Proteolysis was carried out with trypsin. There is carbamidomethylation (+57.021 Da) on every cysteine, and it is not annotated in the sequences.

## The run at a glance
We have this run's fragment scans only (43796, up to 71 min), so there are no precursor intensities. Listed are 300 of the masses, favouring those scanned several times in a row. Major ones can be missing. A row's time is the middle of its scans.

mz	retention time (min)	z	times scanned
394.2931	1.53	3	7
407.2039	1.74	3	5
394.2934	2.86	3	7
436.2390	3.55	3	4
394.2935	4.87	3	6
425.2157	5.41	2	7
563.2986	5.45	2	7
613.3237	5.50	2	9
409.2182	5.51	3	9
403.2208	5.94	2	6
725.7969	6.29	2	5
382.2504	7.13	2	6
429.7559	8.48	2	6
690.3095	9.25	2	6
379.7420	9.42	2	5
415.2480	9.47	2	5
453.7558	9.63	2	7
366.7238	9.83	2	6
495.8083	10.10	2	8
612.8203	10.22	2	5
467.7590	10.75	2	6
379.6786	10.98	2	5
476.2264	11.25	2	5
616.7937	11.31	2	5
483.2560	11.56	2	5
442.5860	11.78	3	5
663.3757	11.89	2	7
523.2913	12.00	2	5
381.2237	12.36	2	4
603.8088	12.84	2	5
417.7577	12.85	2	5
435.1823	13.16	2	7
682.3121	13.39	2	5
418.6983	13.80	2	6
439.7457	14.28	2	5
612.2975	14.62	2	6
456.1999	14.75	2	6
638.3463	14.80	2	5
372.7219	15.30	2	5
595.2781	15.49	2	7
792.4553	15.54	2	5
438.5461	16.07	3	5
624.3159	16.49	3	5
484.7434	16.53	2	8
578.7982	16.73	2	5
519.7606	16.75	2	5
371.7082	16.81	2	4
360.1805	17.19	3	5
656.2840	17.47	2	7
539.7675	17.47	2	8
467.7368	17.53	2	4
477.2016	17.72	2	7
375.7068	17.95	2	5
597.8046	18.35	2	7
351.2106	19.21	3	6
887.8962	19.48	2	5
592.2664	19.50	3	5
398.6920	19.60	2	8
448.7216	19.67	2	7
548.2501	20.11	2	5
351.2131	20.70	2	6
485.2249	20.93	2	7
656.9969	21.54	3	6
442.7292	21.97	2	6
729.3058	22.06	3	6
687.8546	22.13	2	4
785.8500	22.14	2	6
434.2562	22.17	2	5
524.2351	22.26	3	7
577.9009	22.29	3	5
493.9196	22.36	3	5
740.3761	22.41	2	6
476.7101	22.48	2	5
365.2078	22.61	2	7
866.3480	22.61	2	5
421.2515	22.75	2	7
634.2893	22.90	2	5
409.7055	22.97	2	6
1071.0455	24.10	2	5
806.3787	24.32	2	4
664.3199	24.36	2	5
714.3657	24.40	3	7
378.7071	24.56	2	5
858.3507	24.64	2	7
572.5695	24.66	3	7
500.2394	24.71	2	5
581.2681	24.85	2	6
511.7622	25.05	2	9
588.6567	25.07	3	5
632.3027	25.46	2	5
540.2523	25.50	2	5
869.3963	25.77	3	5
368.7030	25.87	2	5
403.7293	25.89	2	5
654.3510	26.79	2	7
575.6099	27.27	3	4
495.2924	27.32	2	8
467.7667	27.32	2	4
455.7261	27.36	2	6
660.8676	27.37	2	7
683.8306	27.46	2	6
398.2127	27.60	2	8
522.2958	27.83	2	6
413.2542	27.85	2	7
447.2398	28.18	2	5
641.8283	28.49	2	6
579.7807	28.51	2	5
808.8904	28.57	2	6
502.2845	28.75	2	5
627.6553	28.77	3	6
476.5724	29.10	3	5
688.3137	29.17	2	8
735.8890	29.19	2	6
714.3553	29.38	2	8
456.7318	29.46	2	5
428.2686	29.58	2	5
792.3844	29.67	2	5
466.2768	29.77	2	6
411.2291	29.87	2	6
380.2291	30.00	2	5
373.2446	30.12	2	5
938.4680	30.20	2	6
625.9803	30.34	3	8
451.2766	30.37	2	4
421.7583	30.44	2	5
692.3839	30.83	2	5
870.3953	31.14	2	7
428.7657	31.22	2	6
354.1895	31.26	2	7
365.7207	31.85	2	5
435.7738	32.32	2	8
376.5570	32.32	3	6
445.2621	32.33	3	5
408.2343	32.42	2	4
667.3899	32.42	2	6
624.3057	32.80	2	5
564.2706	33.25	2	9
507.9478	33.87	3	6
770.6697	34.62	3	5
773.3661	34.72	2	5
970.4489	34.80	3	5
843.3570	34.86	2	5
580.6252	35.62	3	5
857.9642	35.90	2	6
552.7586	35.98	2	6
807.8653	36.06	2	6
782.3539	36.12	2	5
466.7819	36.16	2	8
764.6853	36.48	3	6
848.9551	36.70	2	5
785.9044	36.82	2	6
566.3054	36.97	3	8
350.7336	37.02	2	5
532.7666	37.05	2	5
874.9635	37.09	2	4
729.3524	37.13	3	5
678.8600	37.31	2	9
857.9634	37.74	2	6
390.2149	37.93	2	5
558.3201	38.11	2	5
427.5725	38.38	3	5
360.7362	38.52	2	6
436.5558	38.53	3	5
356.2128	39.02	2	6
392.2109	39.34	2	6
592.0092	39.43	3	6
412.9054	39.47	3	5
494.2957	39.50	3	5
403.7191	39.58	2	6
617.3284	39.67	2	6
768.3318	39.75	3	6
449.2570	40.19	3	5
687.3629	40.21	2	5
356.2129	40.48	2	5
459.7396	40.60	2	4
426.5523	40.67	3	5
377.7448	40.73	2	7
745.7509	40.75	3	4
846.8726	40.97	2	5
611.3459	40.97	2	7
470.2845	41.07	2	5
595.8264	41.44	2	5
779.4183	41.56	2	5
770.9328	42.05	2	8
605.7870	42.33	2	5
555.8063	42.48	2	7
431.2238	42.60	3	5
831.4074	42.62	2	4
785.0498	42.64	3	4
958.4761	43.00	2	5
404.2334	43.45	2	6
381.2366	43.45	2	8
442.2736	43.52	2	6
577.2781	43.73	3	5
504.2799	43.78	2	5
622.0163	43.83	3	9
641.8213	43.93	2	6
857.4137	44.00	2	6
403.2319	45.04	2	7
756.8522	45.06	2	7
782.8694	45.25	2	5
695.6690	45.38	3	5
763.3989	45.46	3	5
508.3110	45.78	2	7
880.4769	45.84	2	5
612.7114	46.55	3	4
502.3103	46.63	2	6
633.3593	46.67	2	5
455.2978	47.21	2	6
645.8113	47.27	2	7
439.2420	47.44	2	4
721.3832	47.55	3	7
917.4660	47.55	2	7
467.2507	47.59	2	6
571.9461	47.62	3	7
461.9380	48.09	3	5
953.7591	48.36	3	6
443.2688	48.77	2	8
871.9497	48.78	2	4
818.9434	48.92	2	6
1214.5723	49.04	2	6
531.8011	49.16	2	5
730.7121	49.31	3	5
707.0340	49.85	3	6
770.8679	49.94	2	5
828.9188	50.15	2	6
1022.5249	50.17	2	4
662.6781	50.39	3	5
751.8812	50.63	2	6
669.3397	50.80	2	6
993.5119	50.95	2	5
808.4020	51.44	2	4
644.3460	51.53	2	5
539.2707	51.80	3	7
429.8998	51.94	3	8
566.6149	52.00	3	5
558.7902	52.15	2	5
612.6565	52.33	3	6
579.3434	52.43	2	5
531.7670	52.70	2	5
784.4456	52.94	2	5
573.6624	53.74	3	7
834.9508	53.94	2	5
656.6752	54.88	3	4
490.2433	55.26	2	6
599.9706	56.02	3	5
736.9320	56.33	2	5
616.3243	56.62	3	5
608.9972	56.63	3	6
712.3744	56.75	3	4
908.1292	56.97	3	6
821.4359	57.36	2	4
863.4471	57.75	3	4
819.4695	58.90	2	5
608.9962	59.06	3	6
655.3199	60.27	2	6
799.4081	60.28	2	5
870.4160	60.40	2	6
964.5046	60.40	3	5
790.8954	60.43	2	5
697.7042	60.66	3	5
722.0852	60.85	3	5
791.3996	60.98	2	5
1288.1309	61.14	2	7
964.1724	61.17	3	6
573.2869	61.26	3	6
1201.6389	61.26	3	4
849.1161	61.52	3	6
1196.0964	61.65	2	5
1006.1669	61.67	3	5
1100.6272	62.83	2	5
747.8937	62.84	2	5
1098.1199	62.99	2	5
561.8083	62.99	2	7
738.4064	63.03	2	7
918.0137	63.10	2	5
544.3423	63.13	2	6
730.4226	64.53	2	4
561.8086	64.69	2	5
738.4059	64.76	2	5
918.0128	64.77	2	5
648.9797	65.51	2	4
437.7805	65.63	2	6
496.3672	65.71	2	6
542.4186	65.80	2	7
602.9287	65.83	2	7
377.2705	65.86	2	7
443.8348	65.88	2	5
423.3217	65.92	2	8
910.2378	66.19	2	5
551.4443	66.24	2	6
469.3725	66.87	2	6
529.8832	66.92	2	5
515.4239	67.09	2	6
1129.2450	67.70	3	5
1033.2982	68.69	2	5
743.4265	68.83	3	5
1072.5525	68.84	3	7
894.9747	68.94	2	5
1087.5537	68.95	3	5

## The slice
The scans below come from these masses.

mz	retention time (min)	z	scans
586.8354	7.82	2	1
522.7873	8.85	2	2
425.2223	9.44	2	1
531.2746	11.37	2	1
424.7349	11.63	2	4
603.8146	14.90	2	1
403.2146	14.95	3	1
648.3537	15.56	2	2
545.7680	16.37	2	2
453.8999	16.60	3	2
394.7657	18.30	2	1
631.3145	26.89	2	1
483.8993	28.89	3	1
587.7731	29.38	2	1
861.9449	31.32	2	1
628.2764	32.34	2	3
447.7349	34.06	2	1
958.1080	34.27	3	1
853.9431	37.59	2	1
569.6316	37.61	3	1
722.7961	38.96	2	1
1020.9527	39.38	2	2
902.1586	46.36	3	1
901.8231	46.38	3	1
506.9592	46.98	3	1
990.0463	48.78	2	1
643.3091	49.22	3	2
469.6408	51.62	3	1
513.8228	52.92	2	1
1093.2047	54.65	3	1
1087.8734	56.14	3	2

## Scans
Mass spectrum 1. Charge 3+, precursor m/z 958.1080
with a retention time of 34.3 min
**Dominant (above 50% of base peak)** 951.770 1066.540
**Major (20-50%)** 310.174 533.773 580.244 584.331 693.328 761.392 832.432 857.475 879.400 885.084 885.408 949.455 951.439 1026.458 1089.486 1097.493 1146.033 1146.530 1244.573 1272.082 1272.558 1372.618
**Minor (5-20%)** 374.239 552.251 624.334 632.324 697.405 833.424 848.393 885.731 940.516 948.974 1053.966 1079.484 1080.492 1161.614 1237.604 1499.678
Matched peaks: 310.174 y2, 624.334 y5, 761.392 y6, 832.432 y7, 1066.540 y9, 533.773 y9++, 1237.604 y11, 1053.966 y18++, 1089.486 y19++, 1146.033 y20++, 580.244 b6, 693.328 b7, 879.400 b9, 1026.458 b10, 1097.493 b11, 1244.573 b12, 1372.618 b13, 1079.484 b11-H2O, 1272.558 b24-NH3++, 552.251 a6, 951.439 precursor-H2O+++, 951.770 precursor-NH3+++, 1080.492 b11-H2O M+1, 1146.530 y20++ M+1
Plausible peptides:
#1 EAQGGHLADFAFQCTGNPHAHSNIYK at M+2 (confident, 99%)

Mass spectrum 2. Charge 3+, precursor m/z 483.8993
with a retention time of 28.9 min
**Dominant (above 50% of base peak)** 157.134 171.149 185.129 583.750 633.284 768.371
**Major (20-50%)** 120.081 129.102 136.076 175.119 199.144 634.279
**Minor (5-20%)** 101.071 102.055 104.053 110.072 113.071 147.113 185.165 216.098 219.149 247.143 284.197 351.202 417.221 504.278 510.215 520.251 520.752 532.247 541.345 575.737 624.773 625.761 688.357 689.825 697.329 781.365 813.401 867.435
Matched peaks: 175.119 y1, 417.221 y3, 532.247 y4, 510.215 y8++, 583.750 y9++, 633.284 y10++, 689.825 y11++, 185.129 b2, 284.197 b3, 624.773 y10-NH3++, 157.134 a2, 219.149 int VF-CO, 247.143 int VF, 101.071 immonium Q, 110.072 immonium H, 120.081 immonium F
Plausible peptides:
#1 ALVFVDNHDNQR plus a sodium ion in place of a proton (+21.982 Da), site not determined (fairly confident, 90%)

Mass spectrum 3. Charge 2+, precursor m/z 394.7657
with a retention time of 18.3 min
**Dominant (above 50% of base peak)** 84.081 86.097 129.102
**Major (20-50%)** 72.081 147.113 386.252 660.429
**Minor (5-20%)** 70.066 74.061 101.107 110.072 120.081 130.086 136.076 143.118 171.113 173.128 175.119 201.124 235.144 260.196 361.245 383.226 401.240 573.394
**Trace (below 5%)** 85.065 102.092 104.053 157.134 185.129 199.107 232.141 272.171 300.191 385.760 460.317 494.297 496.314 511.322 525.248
Matched peaks: 147.113 y1, 260.196 y2, 361.245 y3, 460.317 y4, 573.394 y5, 660.429 y6, 129.102 y1-H2O, 130.086 y1-NH3, 199.107 b2-NH3, 511.322 b5-H2O, 101.107 a1, 385.760 precursor-H2O++, 386.252 precursor-NH3++, 173.128 int SL-CO, 201.124 int SL, 300.191 int SLV, 401.240 int SLVT, 72.081 immonium V, 74.061 immonium T, 84.081 immonium K-NH3, 86.097 immonium L/I
Plausible peptides:
#1 KSLVTIK (confident, 99%)

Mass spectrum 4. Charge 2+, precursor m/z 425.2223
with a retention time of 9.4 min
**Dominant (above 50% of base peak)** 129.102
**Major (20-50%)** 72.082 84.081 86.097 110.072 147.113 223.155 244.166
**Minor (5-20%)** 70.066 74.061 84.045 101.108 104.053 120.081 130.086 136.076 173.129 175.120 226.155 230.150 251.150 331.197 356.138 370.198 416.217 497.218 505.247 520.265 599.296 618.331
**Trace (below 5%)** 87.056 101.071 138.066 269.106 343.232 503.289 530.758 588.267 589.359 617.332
Matched peaks: 147.113 y1, 244.166 y2, 331.197 y3, 599.296 y5, 251.150 b2, 129.102 y1-H2O, 130.086 y1-NH3, 226.155 y2-H2O, 370.198 b3-H2O, 588.267 b5-H2O, 223.155 a2, 416.217 precursor-H2O++, 269.106 int HM, 356.138 int HMS, 70.066 immonium P, 84.081 immonium K-NH3, 86.097 immonium L/I, 101.108 immonium K, 104.053 immonium M, 110.072 immonium H
Plausible peptides:
#1 HIHMSPK (leaning, 75%)

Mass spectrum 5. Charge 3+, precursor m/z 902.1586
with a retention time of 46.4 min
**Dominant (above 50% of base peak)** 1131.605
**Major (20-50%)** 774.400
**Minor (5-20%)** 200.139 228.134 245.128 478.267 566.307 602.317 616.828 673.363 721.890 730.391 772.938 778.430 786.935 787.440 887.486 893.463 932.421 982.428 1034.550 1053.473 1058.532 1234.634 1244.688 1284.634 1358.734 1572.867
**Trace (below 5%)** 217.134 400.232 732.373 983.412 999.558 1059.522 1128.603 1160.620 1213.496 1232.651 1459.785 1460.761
Matched peaks: 602.317 y6, 774.400 y8, 887.486 y9, 1034.550 y10, 1131.605 y11, 566.307 y11++, 1244.688 y12, 1358.734 y13, 200.139 b2, 1232.651 b12, 616.828 b12++, 1459.785 b14, 730.391 b14++, 1572.867 b15, 786.935 b15++, 999.558 b10-H2O, 217.134 int PF-CO, 228.134 int NI, 245.128 int PF, 787.440 b15++ M+1
Plausible peptides:
#1 AKKELSSATTTNINLPFITATAEGPK at M+1 (fairly confident, 90%)

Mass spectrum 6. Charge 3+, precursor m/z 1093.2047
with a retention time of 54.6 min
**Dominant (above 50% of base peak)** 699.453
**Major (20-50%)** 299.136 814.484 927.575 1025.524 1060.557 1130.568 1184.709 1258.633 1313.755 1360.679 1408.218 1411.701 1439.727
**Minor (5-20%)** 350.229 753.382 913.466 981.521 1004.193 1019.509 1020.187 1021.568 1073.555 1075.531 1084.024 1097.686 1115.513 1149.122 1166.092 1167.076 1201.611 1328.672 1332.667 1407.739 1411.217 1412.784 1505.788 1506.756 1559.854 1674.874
Matched peaks: 699.453 y6, 350.229 y6++, 814.484 y7, 927.575 y8, 1097.686 y10, 1184.709 y11, 1313.755 y12, 1559.854 y14, 1674.874 y15, 1073.555 y19++, 1130.568 y20++, 1166.092 y21++, 1201.611 y22++, 1258.633 y23++, 1360.679 y25++, 1411.217 y26++, 1439.727 y27++, 1025.524 y29+++, 299.136 b3, 1328.672 y25-CH4SO++
Plausible peptides:
#1 NSPVGTGFNAANGEWVDM[Oxidation]VESGIIDPVKVTR at M+2 (fairly confident, 90%)
#2 N[Deamidated]SPVGTGFNAANGEWVDM[Oxidation]VESGIIDPVKVTR at M+1 (doubtful, 5%)
A deamidated peptide is hard to tell from a heavier isotope of the unmodified one.

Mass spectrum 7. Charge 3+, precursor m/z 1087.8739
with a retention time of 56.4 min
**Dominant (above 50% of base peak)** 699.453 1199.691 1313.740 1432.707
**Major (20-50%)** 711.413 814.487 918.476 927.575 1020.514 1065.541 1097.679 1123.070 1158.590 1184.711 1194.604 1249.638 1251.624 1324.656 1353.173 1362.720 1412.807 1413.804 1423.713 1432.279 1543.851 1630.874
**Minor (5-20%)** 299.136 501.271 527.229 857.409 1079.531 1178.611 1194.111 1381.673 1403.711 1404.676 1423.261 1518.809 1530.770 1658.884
Matched peaks: 699.453 y6, 814.487 y7, 927.575 y8, 1097.679 y10, 1184.711 y11, 1313.740 y12, 1412.807 y13, 1543.851 y14, 1658.884 y15, 1065.541 y19++, 1123.070 y20++, 1158.590 y21++, 1194.111 y22++, 1324.656 y24++, 1353.173 y25++, 1403.711 y26++, 1020.514 y29+++, 299.136 b3, 1423.713 y27-NH3++, 1194.604 y22++ M+1, 1413.804 y13 M+1
Plausible peptides:
#1 NSPVGTGFNAAN[Deamidated]GEWVDMVESGIIDPVKVTR at M+1 (fairly confident, 90%)

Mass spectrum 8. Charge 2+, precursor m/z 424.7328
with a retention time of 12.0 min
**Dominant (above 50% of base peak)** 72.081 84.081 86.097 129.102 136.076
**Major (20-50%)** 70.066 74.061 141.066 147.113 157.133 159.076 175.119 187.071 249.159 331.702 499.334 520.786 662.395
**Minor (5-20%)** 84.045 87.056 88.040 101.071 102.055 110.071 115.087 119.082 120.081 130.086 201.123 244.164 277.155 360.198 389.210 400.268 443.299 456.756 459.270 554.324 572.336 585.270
Matched peaks: 147.113 y1, 244.164 y2, 400.268 y3, 499.334 y4, 662.395 y5, 331.702 y5++, 187.071 b2, 129.102 y1-H2O, 130.086 y1-NH3, 159.076 a2, 70.066 immonium P, 72.081 immonium V, 84.081 immonium K-NH3, 88.040 immonium D, 136.076 immonium Y
Plausible peptides:
#1 ADYVRPK (fairly confident, 90%)

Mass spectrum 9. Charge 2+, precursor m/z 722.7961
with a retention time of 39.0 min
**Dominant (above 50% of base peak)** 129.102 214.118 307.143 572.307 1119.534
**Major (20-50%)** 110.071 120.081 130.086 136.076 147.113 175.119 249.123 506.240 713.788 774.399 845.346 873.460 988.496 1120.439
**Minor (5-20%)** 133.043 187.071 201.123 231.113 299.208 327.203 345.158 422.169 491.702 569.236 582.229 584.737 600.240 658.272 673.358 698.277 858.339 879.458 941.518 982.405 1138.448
Matched peaks: 147.113 y1, 307.143 y2, 422.169 y3, 569.236 y4, 698.277 y5, 845.346 y6, 982.405 y7, 491.702 y7++, 584.737 y9++, 658.272 y10++, 600.240 b5, 1138.448 b9, 129.102 y1-H2O, 130.086 y1-NH3, 582.229 b5-H2O, 858.339 b7-H2O, 1120.439 b9-H2O, 249.123 a2, 713.788 precursor-H2O++, 187.071 int GE, 110.071 immonium H, 120.081 immonium F, 133.043 immonium C(cam)
Plausible peptides:
#1 EFGEHFEFDCK (confident, 99%)
Probably mixed in: GGVIMDVTTPEQAK (2+), giving 214.118 b3, 327.203 b4, 774.399 y7, 873.460 y8, 988.496 y9, 1119.534 y10

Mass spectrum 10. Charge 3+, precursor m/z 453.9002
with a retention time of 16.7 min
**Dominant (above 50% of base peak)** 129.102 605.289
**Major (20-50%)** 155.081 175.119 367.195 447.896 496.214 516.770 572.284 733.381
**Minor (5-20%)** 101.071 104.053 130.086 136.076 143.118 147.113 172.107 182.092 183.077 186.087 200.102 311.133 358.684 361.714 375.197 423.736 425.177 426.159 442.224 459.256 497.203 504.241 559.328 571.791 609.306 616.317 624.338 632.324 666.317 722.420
Matched peaks: 175.119 y1, 375.197 y3, 504.241 y4, 605.289 y5, 733.381 y6, 367.195 y6++, 423.736 y7++, 459.256 y8++, 516.770 y9++, 616.317 y11++, 200.102 b2, 358.684 y6-NH3++, 571.791 y10-H2O++, 572.284 y10-NH3++, 182.092 b2-H2O, 183.077 b2-NH3, 311.133 b3-NH3, 425.177 b4-H2O, 426.159 b4-NH3, 496.214 b5-H2O, 497.203 b5-NH3, 101.071 a1, 172.107 a2, 447.896 precursor-H2O+++
Plausible peptides:
#1 QAQDAIKTEAER (confident, 99%)

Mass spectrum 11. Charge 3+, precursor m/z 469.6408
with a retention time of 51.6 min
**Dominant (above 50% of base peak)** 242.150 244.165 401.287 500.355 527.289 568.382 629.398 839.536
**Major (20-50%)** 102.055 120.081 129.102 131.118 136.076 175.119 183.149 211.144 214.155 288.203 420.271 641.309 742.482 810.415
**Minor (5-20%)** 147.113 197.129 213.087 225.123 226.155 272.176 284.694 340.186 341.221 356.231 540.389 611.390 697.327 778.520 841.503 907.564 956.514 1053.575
Matched peaks: 175.119 y1, 288.203 y2, 401.287 y3, 500.355 y4, 629.398 y5, 742.482 y6, 839.536 y7, 420.271 y7++, 356.231 b3, 568.382 b5, 284.694 b5++, 778.520 b7, 907.564 b8, 611.390 y5-H2O, 211.144 b2-NH3, 226.155 b4-H2O++, 540.389 a5, 197.129 int VP, 214.155 int QI-CO, 242.150 int QI, 340.186 int PLE, 341.221 int VQI, 102.055 immonium E
Plausible peptides:
#1 KVQIVPLEVIIR (confident, 99%)

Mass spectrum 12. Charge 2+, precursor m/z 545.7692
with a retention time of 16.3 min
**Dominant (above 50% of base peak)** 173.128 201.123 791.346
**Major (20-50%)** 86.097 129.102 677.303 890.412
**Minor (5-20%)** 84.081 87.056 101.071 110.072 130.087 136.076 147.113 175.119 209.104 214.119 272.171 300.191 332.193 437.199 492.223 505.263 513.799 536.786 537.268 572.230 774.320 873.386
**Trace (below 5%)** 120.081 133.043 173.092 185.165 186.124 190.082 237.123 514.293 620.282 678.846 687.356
Matched peaks: 147.113 y1, 332.193 y4, 492.223 y5, 620.282 y6, 677.303 y7, 791.346 y8, 890.412 y9, 201.123 b2, 300.191 b3, 873.386 b9, 129.102 y1-H2O, 130.087 y1-NH3, 774.320 y8-NH3, 437.199 y9-NH3++, 173.128 a2, 186.124 int VN-CO, 214.119 int VN, 84.081 immonium K-NH3, 86.097 immonium L/I, 87.056 immonium N, 101.071 immonium Q, 133.043 immonium C(cam)
Plausible peptides:
#1 SLVNGQCGGAK (confident, 99%)

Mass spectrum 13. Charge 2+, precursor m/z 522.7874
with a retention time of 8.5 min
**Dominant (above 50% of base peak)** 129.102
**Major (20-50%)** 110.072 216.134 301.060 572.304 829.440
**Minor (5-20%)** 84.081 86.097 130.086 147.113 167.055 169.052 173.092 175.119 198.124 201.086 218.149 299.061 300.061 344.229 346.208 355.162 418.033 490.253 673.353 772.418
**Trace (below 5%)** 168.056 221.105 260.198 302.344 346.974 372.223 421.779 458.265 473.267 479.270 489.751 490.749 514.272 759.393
Matched peaks: 147.113 y1, 218.149 y2, 346.208 y3, 572.304 y5, 673.353 y6, 772.418 y7, 829.440 y8, 479.270 y9++, 216.134 b2, 372.223 b4, 473.267 b5, 129.102 y1-H2O, 130.086 y1-NH3, 198.124 b2-H2O, 344.229 a4, 514.272 precursor-NH3++, 355.162 int PEQ, 84.081 immonium K-NH3
Plausible peptides:
#1 SKGVTPEQAK (confident, 99%)

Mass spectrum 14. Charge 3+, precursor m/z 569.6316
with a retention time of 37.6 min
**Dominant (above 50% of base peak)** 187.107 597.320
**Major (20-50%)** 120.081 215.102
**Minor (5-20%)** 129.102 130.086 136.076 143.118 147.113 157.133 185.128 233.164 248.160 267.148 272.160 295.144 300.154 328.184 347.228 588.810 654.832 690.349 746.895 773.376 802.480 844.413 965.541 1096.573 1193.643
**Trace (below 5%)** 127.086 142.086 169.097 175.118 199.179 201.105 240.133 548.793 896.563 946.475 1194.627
Matched peaks: 147.113 y1, 248.160 y2, 347.228 y3, 802.480 y7, 965.541 y8, 1096.573 y9, 548.793 y9++, 1193.643 y10, 597.320 y10++, 654.832 y11++, 690.349 y12++, 746.895 y13++, 215.102 b2, 328.184 b3, 129.102 y1-H2O, 130.086 y1-NH3, 588.810 y10-NH3++, 187.107 a2, 157.133 int LA-CO, 185.128 int LA, 300.154 int LAD, 136.076 immonium Y
Plausible peptides:
#1 DVLADPMYNNKVVTK (confident, 99%)

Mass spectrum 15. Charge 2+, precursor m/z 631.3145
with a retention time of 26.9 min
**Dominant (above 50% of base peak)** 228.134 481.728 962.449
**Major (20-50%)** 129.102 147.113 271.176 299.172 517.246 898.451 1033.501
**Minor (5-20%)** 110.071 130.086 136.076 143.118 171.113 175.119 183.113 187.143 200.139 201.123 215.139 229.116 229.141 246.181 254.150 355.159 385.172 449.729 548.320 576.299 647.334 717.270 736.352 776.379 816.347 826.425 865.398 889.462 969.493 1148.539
Matched peaks: 147.113 y1, 576.299 y6, 647.334 y7, 776.379 y8, 889.462 y9, 1033.501 y11, 1148.539 y12, 229.116 b2, 129.102 y1-H2O, 130.086 y1-NH3, 200.139 y2-H2O, 271.176 y3-H2O, 355.159 b4-H2O, 201.123 a2
Plausible peptides:
#1 LDGSLEAGTEAAK (confident, 99%)
Probably mixed in: AGVAPEM[Oxidation]VDEVK (2+), giving 228.134 b3, 246.181 y2, 299.172 b4, 736.352 y6, 865.398 y7, 962.449 y8

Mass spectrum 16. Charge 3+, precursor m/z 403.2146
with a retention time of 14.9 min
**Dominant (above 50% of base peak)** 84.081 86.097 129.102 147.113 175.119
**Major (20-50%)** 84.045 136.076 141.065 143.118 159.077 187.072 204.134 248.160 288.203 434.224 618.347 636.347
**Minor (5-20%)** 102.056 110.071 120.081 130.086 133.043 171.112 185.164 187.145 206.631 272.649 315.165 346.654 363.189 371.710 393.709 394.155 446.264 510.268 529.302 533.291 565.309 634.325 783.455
Matched peaks: 147.113 y1, 248.160 y2, 363.189 y3, 434.224 y4, 533.291 y5, 129.102 y1-H2O, 130.086 y1-NH3, 84.045 immonium E-H2O, 84.081 immonium K-NH3, 102.056 immonium E
Plausible peptides:
#1 TKVDETVADTK at M+1 (confident, 99%)

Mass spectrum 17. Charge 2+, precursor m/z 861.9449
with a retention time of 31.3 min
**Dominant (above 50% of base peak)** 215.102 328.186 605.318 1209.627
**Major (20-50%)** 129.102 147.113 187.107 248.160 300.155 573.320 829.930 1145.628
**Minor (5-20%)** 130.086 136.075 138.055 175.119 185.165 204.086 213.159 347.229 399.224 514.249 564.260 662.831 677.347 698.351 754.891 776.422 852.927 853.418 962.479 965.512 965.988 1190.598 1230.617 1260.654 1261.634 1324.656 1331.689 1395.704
Compared with scan 14, this peptide measures about 16.00 Da heavier. The peaks in common include that scan's b2, b3, y1, y2 and y3. Shifted by that mass, divided by the ion's charge: that scan's y10 to 1209.627, y10++ to 605.318, y11++ to 662.831, y12++ to 698.351, y13++ to 754.891.
Matched peaks: 147.113 y1, 248.160 y2, 347.229 y3, 1209.627 y10, 605.318 y10++, 1324.656 y11, 662.831 y11++, 1395.704 y12, 698.351 y12++, 754.891 y13++, 215.102 b2, 328.186 b3, 399.224 b4, 514.249 b5, 129.102 y1-H2O, 130.086 y1-NH3, 1145.628 y10-CH4SO, 573.320 y10-CH4SO++, 1260.654 y11-CH4SO, 1331.689 y12-CH4SO, 187.107 a2, 852.927 precursor-H2O++, 853.418 precursor-NH3++, 185.165 int VL-CO, 213.159 int VL, 300.155 int LAD, 136.075 immonium Y
Plausible peptides:
#1 DVLADPM[Oxidation]YNNKVVTK (fairly confident, 90%)

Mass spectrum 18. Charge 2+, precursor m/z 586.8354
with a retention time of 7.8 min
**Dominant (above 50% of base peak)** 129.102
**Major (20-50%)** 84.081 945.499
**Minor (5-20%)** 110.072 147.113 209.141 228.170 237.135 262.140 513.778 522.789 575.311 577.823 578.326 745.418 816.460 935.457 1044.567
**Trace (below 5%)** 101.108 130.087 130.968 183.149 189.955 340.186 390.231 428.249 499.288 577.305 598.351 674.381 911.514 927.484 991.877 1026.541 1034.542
Matched peaks: 147.113 y1, 262.140 y2, 390.231 y3, 575.311 y5, 674.381 y6, 745.418 y7, 816.460 y8, 945.499 y9, 1044.567 y10, 522.789 y10++, 228.170 b2, 428.249 b4, 499.288 b5, 598.351 b6, 911.514 b9, 1026.541 b10, 513.778 b10++, 129.102 y1-H2O, 130.087 y1-NH3, 927.484 y9-H2O, 340.186 b3-NH3, 101.108 a1, 577.823 precursor-H2O++, 578.326 precursor-NH3++, 84.081 immonium K-NH3
Plausible peptides:
#1 KVEAAVANKDK (confident, 99%)

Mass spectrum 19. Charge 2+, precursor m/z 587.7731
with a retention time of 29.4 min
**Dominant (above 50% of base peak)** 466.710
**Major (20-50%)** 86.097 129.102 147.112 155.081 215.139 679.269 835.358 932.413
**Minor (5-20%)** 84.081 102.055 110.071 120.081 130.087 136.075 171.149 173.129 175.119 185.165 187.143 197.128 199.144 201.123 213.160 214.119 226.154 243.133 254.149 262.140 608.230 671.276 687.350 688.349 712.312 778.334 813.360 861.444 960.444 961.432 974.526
Matched peaks: 147.112 y1, 262.140 y2, 608.230 y5, 679.269 y6, 778.334 y7, 835.358 y8, 932.413 y9, 466.710 y9++, 243.133 b2, 129.102 y1-H2O, 130.087 y1-NH3, 102.055 a1, 215.139 a2, 155.081 int PG, 254.149 int PGV, 84.081 immonium K-NH3, 86.097 immonium L/I
Plausible peptides:
#1 ELPGVACADDK (confident, 99%)

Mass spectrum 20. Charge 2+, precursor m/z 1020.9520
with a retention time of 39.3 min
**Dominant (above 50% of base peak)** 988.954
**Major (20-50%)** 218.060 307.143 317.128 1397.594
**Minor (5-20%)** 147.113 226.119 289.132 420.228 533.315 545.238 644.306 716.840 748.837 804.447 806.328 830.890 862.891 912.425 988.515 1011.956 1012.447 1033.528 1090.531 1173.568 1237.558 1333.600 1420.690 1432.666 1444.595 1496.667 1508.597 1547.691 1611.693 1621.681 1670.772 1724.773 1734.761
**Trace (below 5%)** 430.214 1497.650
Matched peaks: 147.113 y1, 307.143 y2, 420.228 y3, 533.315 y4, 804.447 y6, 1090.531 y10, 1237.558 y11, 1397.594 y12, 1496.667 y13, 748.837 y13++, 1611.693 y14, 1724.773 y15, 862.891 y15++, 912.425 y16++, 218.060 b2, 317.128 b3, 430.214 b4, 545.238 b5, 644.306 b6, 1508.597 b14, 1621.681 b15, 1734.761 b16, 1173.568 y11-CH4SO, 1333.600 y12-CH4SO, 1432.666 y13-CH4SO, 716.840 y13-CH4SO++, 1547.691 y14-CH4SO, 830.890 y15-CH4SO++, 1444.595 b14-CH4SO, 1670.772 b16-CH4SO, 289.132 a3, 988.954 precursor-CH4SO++, 1011.956 precursor-H2O++, 1012.447 precursor-NH3++
Plausible peptides:
#1 GCVLDVCM[Oxidation]GGGDRDILCK (confident, 99%)

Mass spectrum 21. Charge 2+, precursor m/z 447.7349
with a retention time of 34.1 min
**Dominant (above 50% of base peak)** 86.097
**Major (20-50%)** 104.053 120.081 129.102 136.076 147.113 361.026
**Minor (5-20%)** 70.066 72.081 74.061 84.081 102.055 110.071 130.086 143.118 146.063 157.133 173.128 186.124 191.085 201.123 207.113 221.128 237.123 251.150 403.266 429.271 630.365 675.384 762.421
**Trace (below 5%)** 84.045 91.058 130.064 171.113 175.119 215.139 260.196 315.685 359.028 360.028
Matched peaks: 147.113 y1, 675.384 y6, 762.421 y7, 129.102 y1-H2O, 130.086 y1-NH3, 191.085 a2, 72.081 immonium V, 84.081 immonium K-NH3, 86.097 immonium L/I, 104.053 immonium M
Plausible peptides:
#1 MSAMNLVK at M+1 (leaning, 65%)

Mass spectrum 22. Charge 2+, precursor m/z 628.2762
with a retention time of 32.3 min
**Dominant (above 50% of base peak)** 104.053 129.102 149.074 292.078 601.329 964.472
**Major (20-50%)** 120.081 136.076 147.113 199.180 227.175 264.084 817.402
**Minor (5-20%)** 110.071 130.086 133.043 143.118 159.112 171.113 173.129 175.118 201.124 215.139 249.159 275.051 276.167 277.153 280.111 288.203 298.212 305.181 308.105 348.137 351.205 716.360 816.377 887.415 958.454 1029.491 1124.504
Matched peaks: 147.113 y1, 305.181 y3, 601.329 y6, 716.360 y7, 817.402 y8, 964.472 y9, 1124.504 y10, 292.078 b2, 129.102 y1-H2O, 130.086 y1-NH3, 264.084 a2, 280.111 int CF-CO, 308.105 int CF, 104.053 immonium M, 120.081 immonium F, 133.043 immonium C(cam)
Plausible peptides:
#1 MCFTDPAQGTK (confident, 99%)

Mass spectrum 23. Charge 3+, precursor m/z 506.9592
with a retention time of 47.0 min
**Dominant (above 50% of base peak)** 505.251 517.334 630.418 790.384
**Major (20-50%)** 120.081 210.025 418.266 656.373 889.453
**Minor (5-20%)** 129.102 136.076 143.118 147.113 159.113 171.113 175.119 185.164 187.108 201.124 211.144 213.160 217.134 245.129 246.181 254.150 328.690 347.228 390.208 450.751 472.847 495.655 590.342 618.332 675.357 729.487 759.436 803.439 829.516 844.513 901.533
Matched peaks: 147.113 y1, 246.181 y2, 347.228 y3, 418.266 y4, 517.334 y5, 630.418 y6, 729.487 y7, 844.513 y8, 901.533 y9, 505.251 b4, 618.332 b5, 675.357 b6, 790.384 b7, 889.453 b8, 129.102 y1-H2O, 201.124 y4-NH3++, 590.342 a5, 143.118 int IG-CO, 171.113 int IG, 185.164 int VI-CO, 213.160 int VI, 136.076 immonium Y
Plausible peptides:
#1 RYANIGDVIVATVK (confident, 99%)

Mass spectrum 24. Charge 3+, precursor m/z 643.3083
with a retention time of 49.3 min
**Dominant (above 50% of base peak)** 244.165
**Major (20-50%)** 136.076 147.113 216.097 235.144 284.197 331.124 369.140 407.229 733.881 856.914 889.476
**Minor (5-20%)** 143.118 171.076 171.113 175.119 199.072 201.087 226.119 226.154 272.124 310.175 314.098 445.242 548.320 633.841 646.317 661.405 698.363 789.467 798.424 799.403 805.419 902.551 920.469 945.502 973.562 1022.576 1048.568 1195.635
Matched peaks: 147.113 y1, 244.165 y2, 407.229 y3, 920.469 y8, 1048.568 y9, 1195.635 y10, 633.841 y11++, 698.363 y12++, 733.881 y13++, 799.403 y14++, 856.914 y15++, 216.097 b2, 331.124 b3, 226.154 y2-H2O, 199.072 b2-NH3, 314.098 b3-NH3, 201.087 int AE, 272.124 int AEA, 136.076 immonium Y
Plausible peptides:
#1 TNDMAEAFKDADIVYPK (confident, 99%)

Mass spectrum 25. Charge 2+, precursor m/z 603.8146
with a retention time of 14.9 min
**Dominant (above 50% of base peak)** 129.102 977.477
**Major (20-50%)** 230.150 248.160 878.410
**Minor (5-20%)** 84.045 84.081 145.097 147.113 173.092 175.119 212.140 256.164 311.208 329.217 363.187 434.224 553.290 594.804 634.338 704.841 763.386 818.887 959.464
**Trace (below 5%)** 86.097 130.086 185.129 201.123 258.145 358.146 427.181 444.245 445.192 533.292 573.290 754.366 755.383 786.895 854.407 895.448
Matched peaks: 147.113 y1, 248.160 y2, 363.187 y3, 434.224 y4, 533.292 y5, 634.338 y6, 763.386 y7, 878.410 y8, 977.477 y9, 553.290 y10++, 230.150 b2, 329.217 b3, 444.245 b4, 573.290 b5, 959.464 b9, 129.102 y1-H2O, 130.086 y1-NH3, 258.145 y5-H2O++, 212.140 b2-H2O, 311.208 b3-H2O, 594.804 precursor-H2O++, 201.123 int TV, 445.192 int VDET, 84.045 immonium E-H2O, 84.081 immonium K-NH3
Plausible peptides:
#1 TKVDETVADTK (confident, 99%)

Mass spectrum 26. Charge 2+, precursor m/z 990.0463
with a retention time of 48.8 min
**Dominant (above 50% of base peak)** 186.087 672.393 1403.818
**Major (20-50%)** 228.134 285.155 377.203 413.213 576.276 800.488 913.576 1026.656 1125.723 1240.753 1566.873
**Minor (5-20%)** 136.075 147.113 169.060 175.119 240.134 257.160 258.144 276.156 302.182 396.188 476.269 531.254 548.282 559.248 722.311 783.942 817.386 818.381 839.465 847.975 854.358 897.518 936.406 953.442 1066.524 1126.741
Matched peaks: 147.113 y1, 276.156 y2, 377.203 y3, 476.269 y4, 672.393 y6, 800.488 y7, 913.576 y8, 1026.656 y9, 1125.723 y10, 1240.753 y11, 1403.818 y12, 1566.873 y13, 783.942 y13++, 847.975 y14++, 897.518 y15++, 186.087 b2, 285.155 b3, 413.213 b4, 576.276 b5, 854.358 b7, 953.442 b8, 1066.524 b9, 258.144 y2-H2O, 839.465 y14-NH3++, 169.060 b2-NH3, 396.188 b4-NH3, 559.248 b5-NH3, 722.311 b6-NH3, 936.406 b8-NH3, 257.160 a3, 548.282 a5, 228.134 int VQ, 136.075 immonium Y
Plausible peptides:
#1 ANVQYYDVILKPVVTEK (confident, 99%)

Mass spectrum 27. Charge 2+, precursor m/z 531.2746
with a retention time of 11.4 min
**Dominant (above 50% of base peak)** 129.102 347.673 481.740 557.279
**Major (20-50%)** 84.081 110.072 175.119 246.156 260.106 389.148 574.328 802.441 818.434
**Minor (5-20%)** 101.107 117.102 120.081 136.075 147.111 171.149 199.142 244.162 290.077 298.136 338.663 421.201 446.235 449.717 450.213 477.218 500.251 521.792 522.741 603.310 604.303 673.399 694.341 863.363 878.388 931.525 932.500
Matched peaks: 175.119 y1, 246.156 y2, 446.235 y4, 574.328 y5, 673.399 y6, 802.441 y7, 481.740 y8++, 260.106 b2, 389.148 b3, 84.081 immonium K-NH3, 101.107 immonium K
Plausible peptides:
#1 VCEVKAEAR (confident, 99%)

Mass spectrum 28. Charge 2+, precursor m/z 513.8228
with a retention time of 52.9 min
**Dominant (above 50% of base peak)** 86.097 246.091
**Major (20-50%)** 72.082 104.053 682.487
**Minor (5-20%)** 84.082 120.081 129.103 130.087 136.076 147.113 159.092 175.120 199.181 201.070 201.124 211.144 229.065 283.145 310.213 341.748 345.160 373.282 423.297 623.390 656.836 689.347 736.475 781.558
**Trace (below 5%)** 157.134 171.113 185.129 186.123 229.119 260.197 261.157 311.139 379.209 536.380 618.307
Matched peaks: 147.113 y1, 260.197 y2, 373.282 y3, 682.487 y6, 341.748 y6++, 781.558 y7, 246.091 b2, 345.160 b3, 129.103 y1-H2O, 130.087 y1-NH3, 229.065 b2-NH3, 211.144 int PL, 310.213 int VPL, 423.297 int PLVI, 536.380 int PLVIL, 72.082 immonium V, 84.082 immonium K-NH3, 86.097 immonium L/I, 104.053 immonium M
Plausible peptides:
#1 MNVPLVILK (confident, 99%)
Probably mixed in: KNPLGLIIALDENK (3+), giving 261.157 y2, 618.307 y5, 623.390 b6, 689.347 y6, 736.475 b7

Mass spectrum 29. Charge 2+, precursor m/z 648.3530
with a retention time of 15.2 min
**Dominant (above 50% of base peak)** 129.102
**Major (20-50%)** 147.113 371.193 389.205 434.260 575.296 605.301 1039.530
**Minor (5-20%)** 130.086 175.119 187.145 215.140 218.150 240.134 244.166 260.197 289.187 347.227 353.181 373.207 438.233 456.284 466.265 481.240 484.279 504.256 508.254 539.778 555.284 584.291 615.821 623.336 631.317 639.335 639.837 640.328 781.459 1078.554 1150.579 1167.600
Matched peaks: 147.113 y1, 218.150 y2, 289.187 y3, 555.284 y5, 781.459 y7, 1039.530 y9, 1167.600 y10, 504.256 b8++, 1078.554 b9, 539.778 b9++, 575.296 b10++, 129.102 y1-H2O, 130.086 y1-NH3, 1150.579 y10-NH3, 240.134 b2-NH3, 639.335 precursor-H2O++, 639.837 precursor-NH3++
Plausible peptides:
#1 KQEELLHEAAK (confident, 99%)

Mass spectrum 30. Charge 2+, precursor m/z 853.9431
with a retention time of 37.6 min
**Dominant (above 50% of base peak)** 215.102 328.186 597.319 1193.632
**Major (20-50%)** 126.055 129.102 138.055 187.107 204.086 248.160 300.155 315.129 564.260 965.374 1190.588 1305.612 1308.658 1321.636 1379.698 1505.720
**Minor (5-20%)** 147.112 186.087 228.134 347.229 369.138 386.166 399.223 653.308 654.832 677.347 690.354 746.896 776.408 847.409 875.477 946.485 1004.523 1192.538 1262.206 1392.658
Same neutral mass as scan 14, in a different charge state and at about the same time. Shared peaks include that scan's y1, y2, y3, y10, y10++, y11++, y12++ and y13++.
Matched peaks: 147.112 y1, 248.160 y2, 347.229 y3, 1193.632 y10, 597.319 y10++, 1308.658 y11, 654.832 y11++, 1379.698 y12, 690.354 y12++, 746.896 y13++, 215.102 b2, 328.186 b3, 399.223 b4, 129.102 y1-H2O, 187.107 a2, 300.155 int LAD
Plausible peptides:
#1 DVLADPMYNNKVVTK (confident, 99%)

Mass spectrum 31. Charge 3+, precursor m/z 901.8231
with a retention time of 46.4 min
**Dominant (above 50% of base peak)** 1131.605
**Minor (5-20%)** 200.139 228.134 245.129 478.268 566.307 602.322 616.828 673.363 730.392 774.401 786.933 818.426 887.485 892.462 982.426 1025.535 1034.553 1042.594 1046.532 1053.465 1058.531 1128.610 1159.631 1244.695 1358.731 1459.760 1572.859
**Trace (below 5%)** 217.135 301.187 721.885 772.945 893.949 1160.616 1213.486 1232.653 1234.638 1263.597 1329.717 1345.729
Matched peaks: 301.187 y3, 774.401 y8, 887.485 y9, 1034.553 y10, 1131.605 y11, 566.307 y11++, 1244.695 y12, 1358.731 y13, 200.139 b2, 1232.653 b12, 616.828 b12++, 1345.729 b13, 730.392 b14++, 1572.859 b15, 786.933 b15++, 721.885 b14-NH3++, 1128.610 b22-H2O++, 217.135 int PF-CO, 228.134 int NI, 245.129 int PF
Plausible peptides:
#1 AKKELSSATTTNINLPFITATAEGPK (fairly confident, 90%)

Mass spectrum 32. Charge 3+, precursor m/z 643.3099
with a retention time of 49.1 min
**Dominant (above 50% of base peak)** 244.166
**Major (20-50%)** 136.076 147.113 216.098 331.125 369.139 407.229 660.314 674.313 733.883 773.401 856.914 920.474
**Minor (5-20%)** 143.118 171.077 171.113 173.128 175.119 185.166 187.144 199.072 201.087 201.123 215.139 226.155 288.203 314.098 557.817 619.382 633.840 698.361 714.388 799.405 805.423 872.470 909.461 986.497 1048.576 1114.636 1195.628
Same precursor as scan 24 and at about the same time. Recurring here: that scan's y8, y9, y10, y11++, y12++, y13++, y14++ and y15++.
Matched peaks: 147.113 y1, 244.166 y2, 407.229 y3, 619.382 y5, 920.474 y8, 1048.576 y9, 1195.628 y10, 633.840 y11++, 698.361 y12++, 733.883 y13++, 799.405 y14++, 856.914 y15++, 216.098 b2, 331.125 b3, 226.155 y2-H2O, 199.072 b2-NH3, 314.098 b3-NH3, 201.087 int AE, 136.076 immonium Y
Plausible peptides:
#1 TNDMAEAFKDADIVYPK (confident, 99%)

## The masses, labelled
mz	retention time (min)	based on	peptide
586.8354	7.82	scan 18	KVEAAVANKDK
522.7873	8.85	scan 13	SKGVTPEQAK
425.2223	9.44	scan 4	HIHMSPK (uncertain)
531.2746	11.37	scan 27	VCEVKAEAR
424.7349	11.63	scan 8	ADYVRPK
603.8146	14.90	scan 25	TKVDETVADTK
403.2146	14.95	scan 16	TKVDETVADTK at M+1
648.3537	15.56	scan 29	KQEELLHEAAK
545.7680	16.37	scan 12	SLVNGQCGGAK
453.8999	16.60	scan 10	QAQDAIKTEAER
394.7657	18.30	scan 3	KSLVTIK
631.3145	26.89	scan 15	LDGSLEAGTEAAK
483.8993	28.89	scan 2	ALVFVDNHDNQR with a sodium ion in place of a proton (+21.982 Da) (unlocalised)
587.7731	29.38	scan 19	ELPGVACADDK
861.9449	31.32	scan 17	DVLADPM[Oxidation]YNNKVVTK
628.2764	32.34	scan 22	MCFTDPAQGTK
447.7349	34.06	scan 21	MSAMNLVK at M+1 (uncertain)
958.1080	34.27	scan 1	EAQGGHLADFAFQCTGNPHAHSNIYK at M+2
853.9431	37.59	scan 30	DVLADPMYNNKVVTK
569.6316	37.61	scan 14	DVLADPMYNNKVVTK
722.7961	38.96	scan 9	EFGEHFEFDCK
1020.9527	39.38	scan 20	GCVLDVCM[Oxidation]GGGDRDILCK
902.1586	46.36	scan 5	AKKELSSATTTNINLPFITATAEGPK at M+1
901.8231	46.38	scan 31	AKKELSSATTTNINLPFITATAEGPK
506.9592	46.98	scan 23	RYANIGDVIVATVK
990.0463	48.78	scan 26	ANVQYYDVILKPVVTEK
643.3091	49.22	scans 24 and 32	TNDMAEAFKDADIVYPK
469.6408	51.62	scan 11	KVQIVPLEVIIR
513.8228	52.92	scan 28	MNVPLVILK
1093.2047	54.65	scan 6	NSPVGTGFNAANGEWVDM[Oxidation]VESGIIDPVKVTR at M+2
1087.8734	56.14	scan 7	NSPVGTGFNAAN[Deamidated]GEWVDMVESGIIDPVKVTR at M+1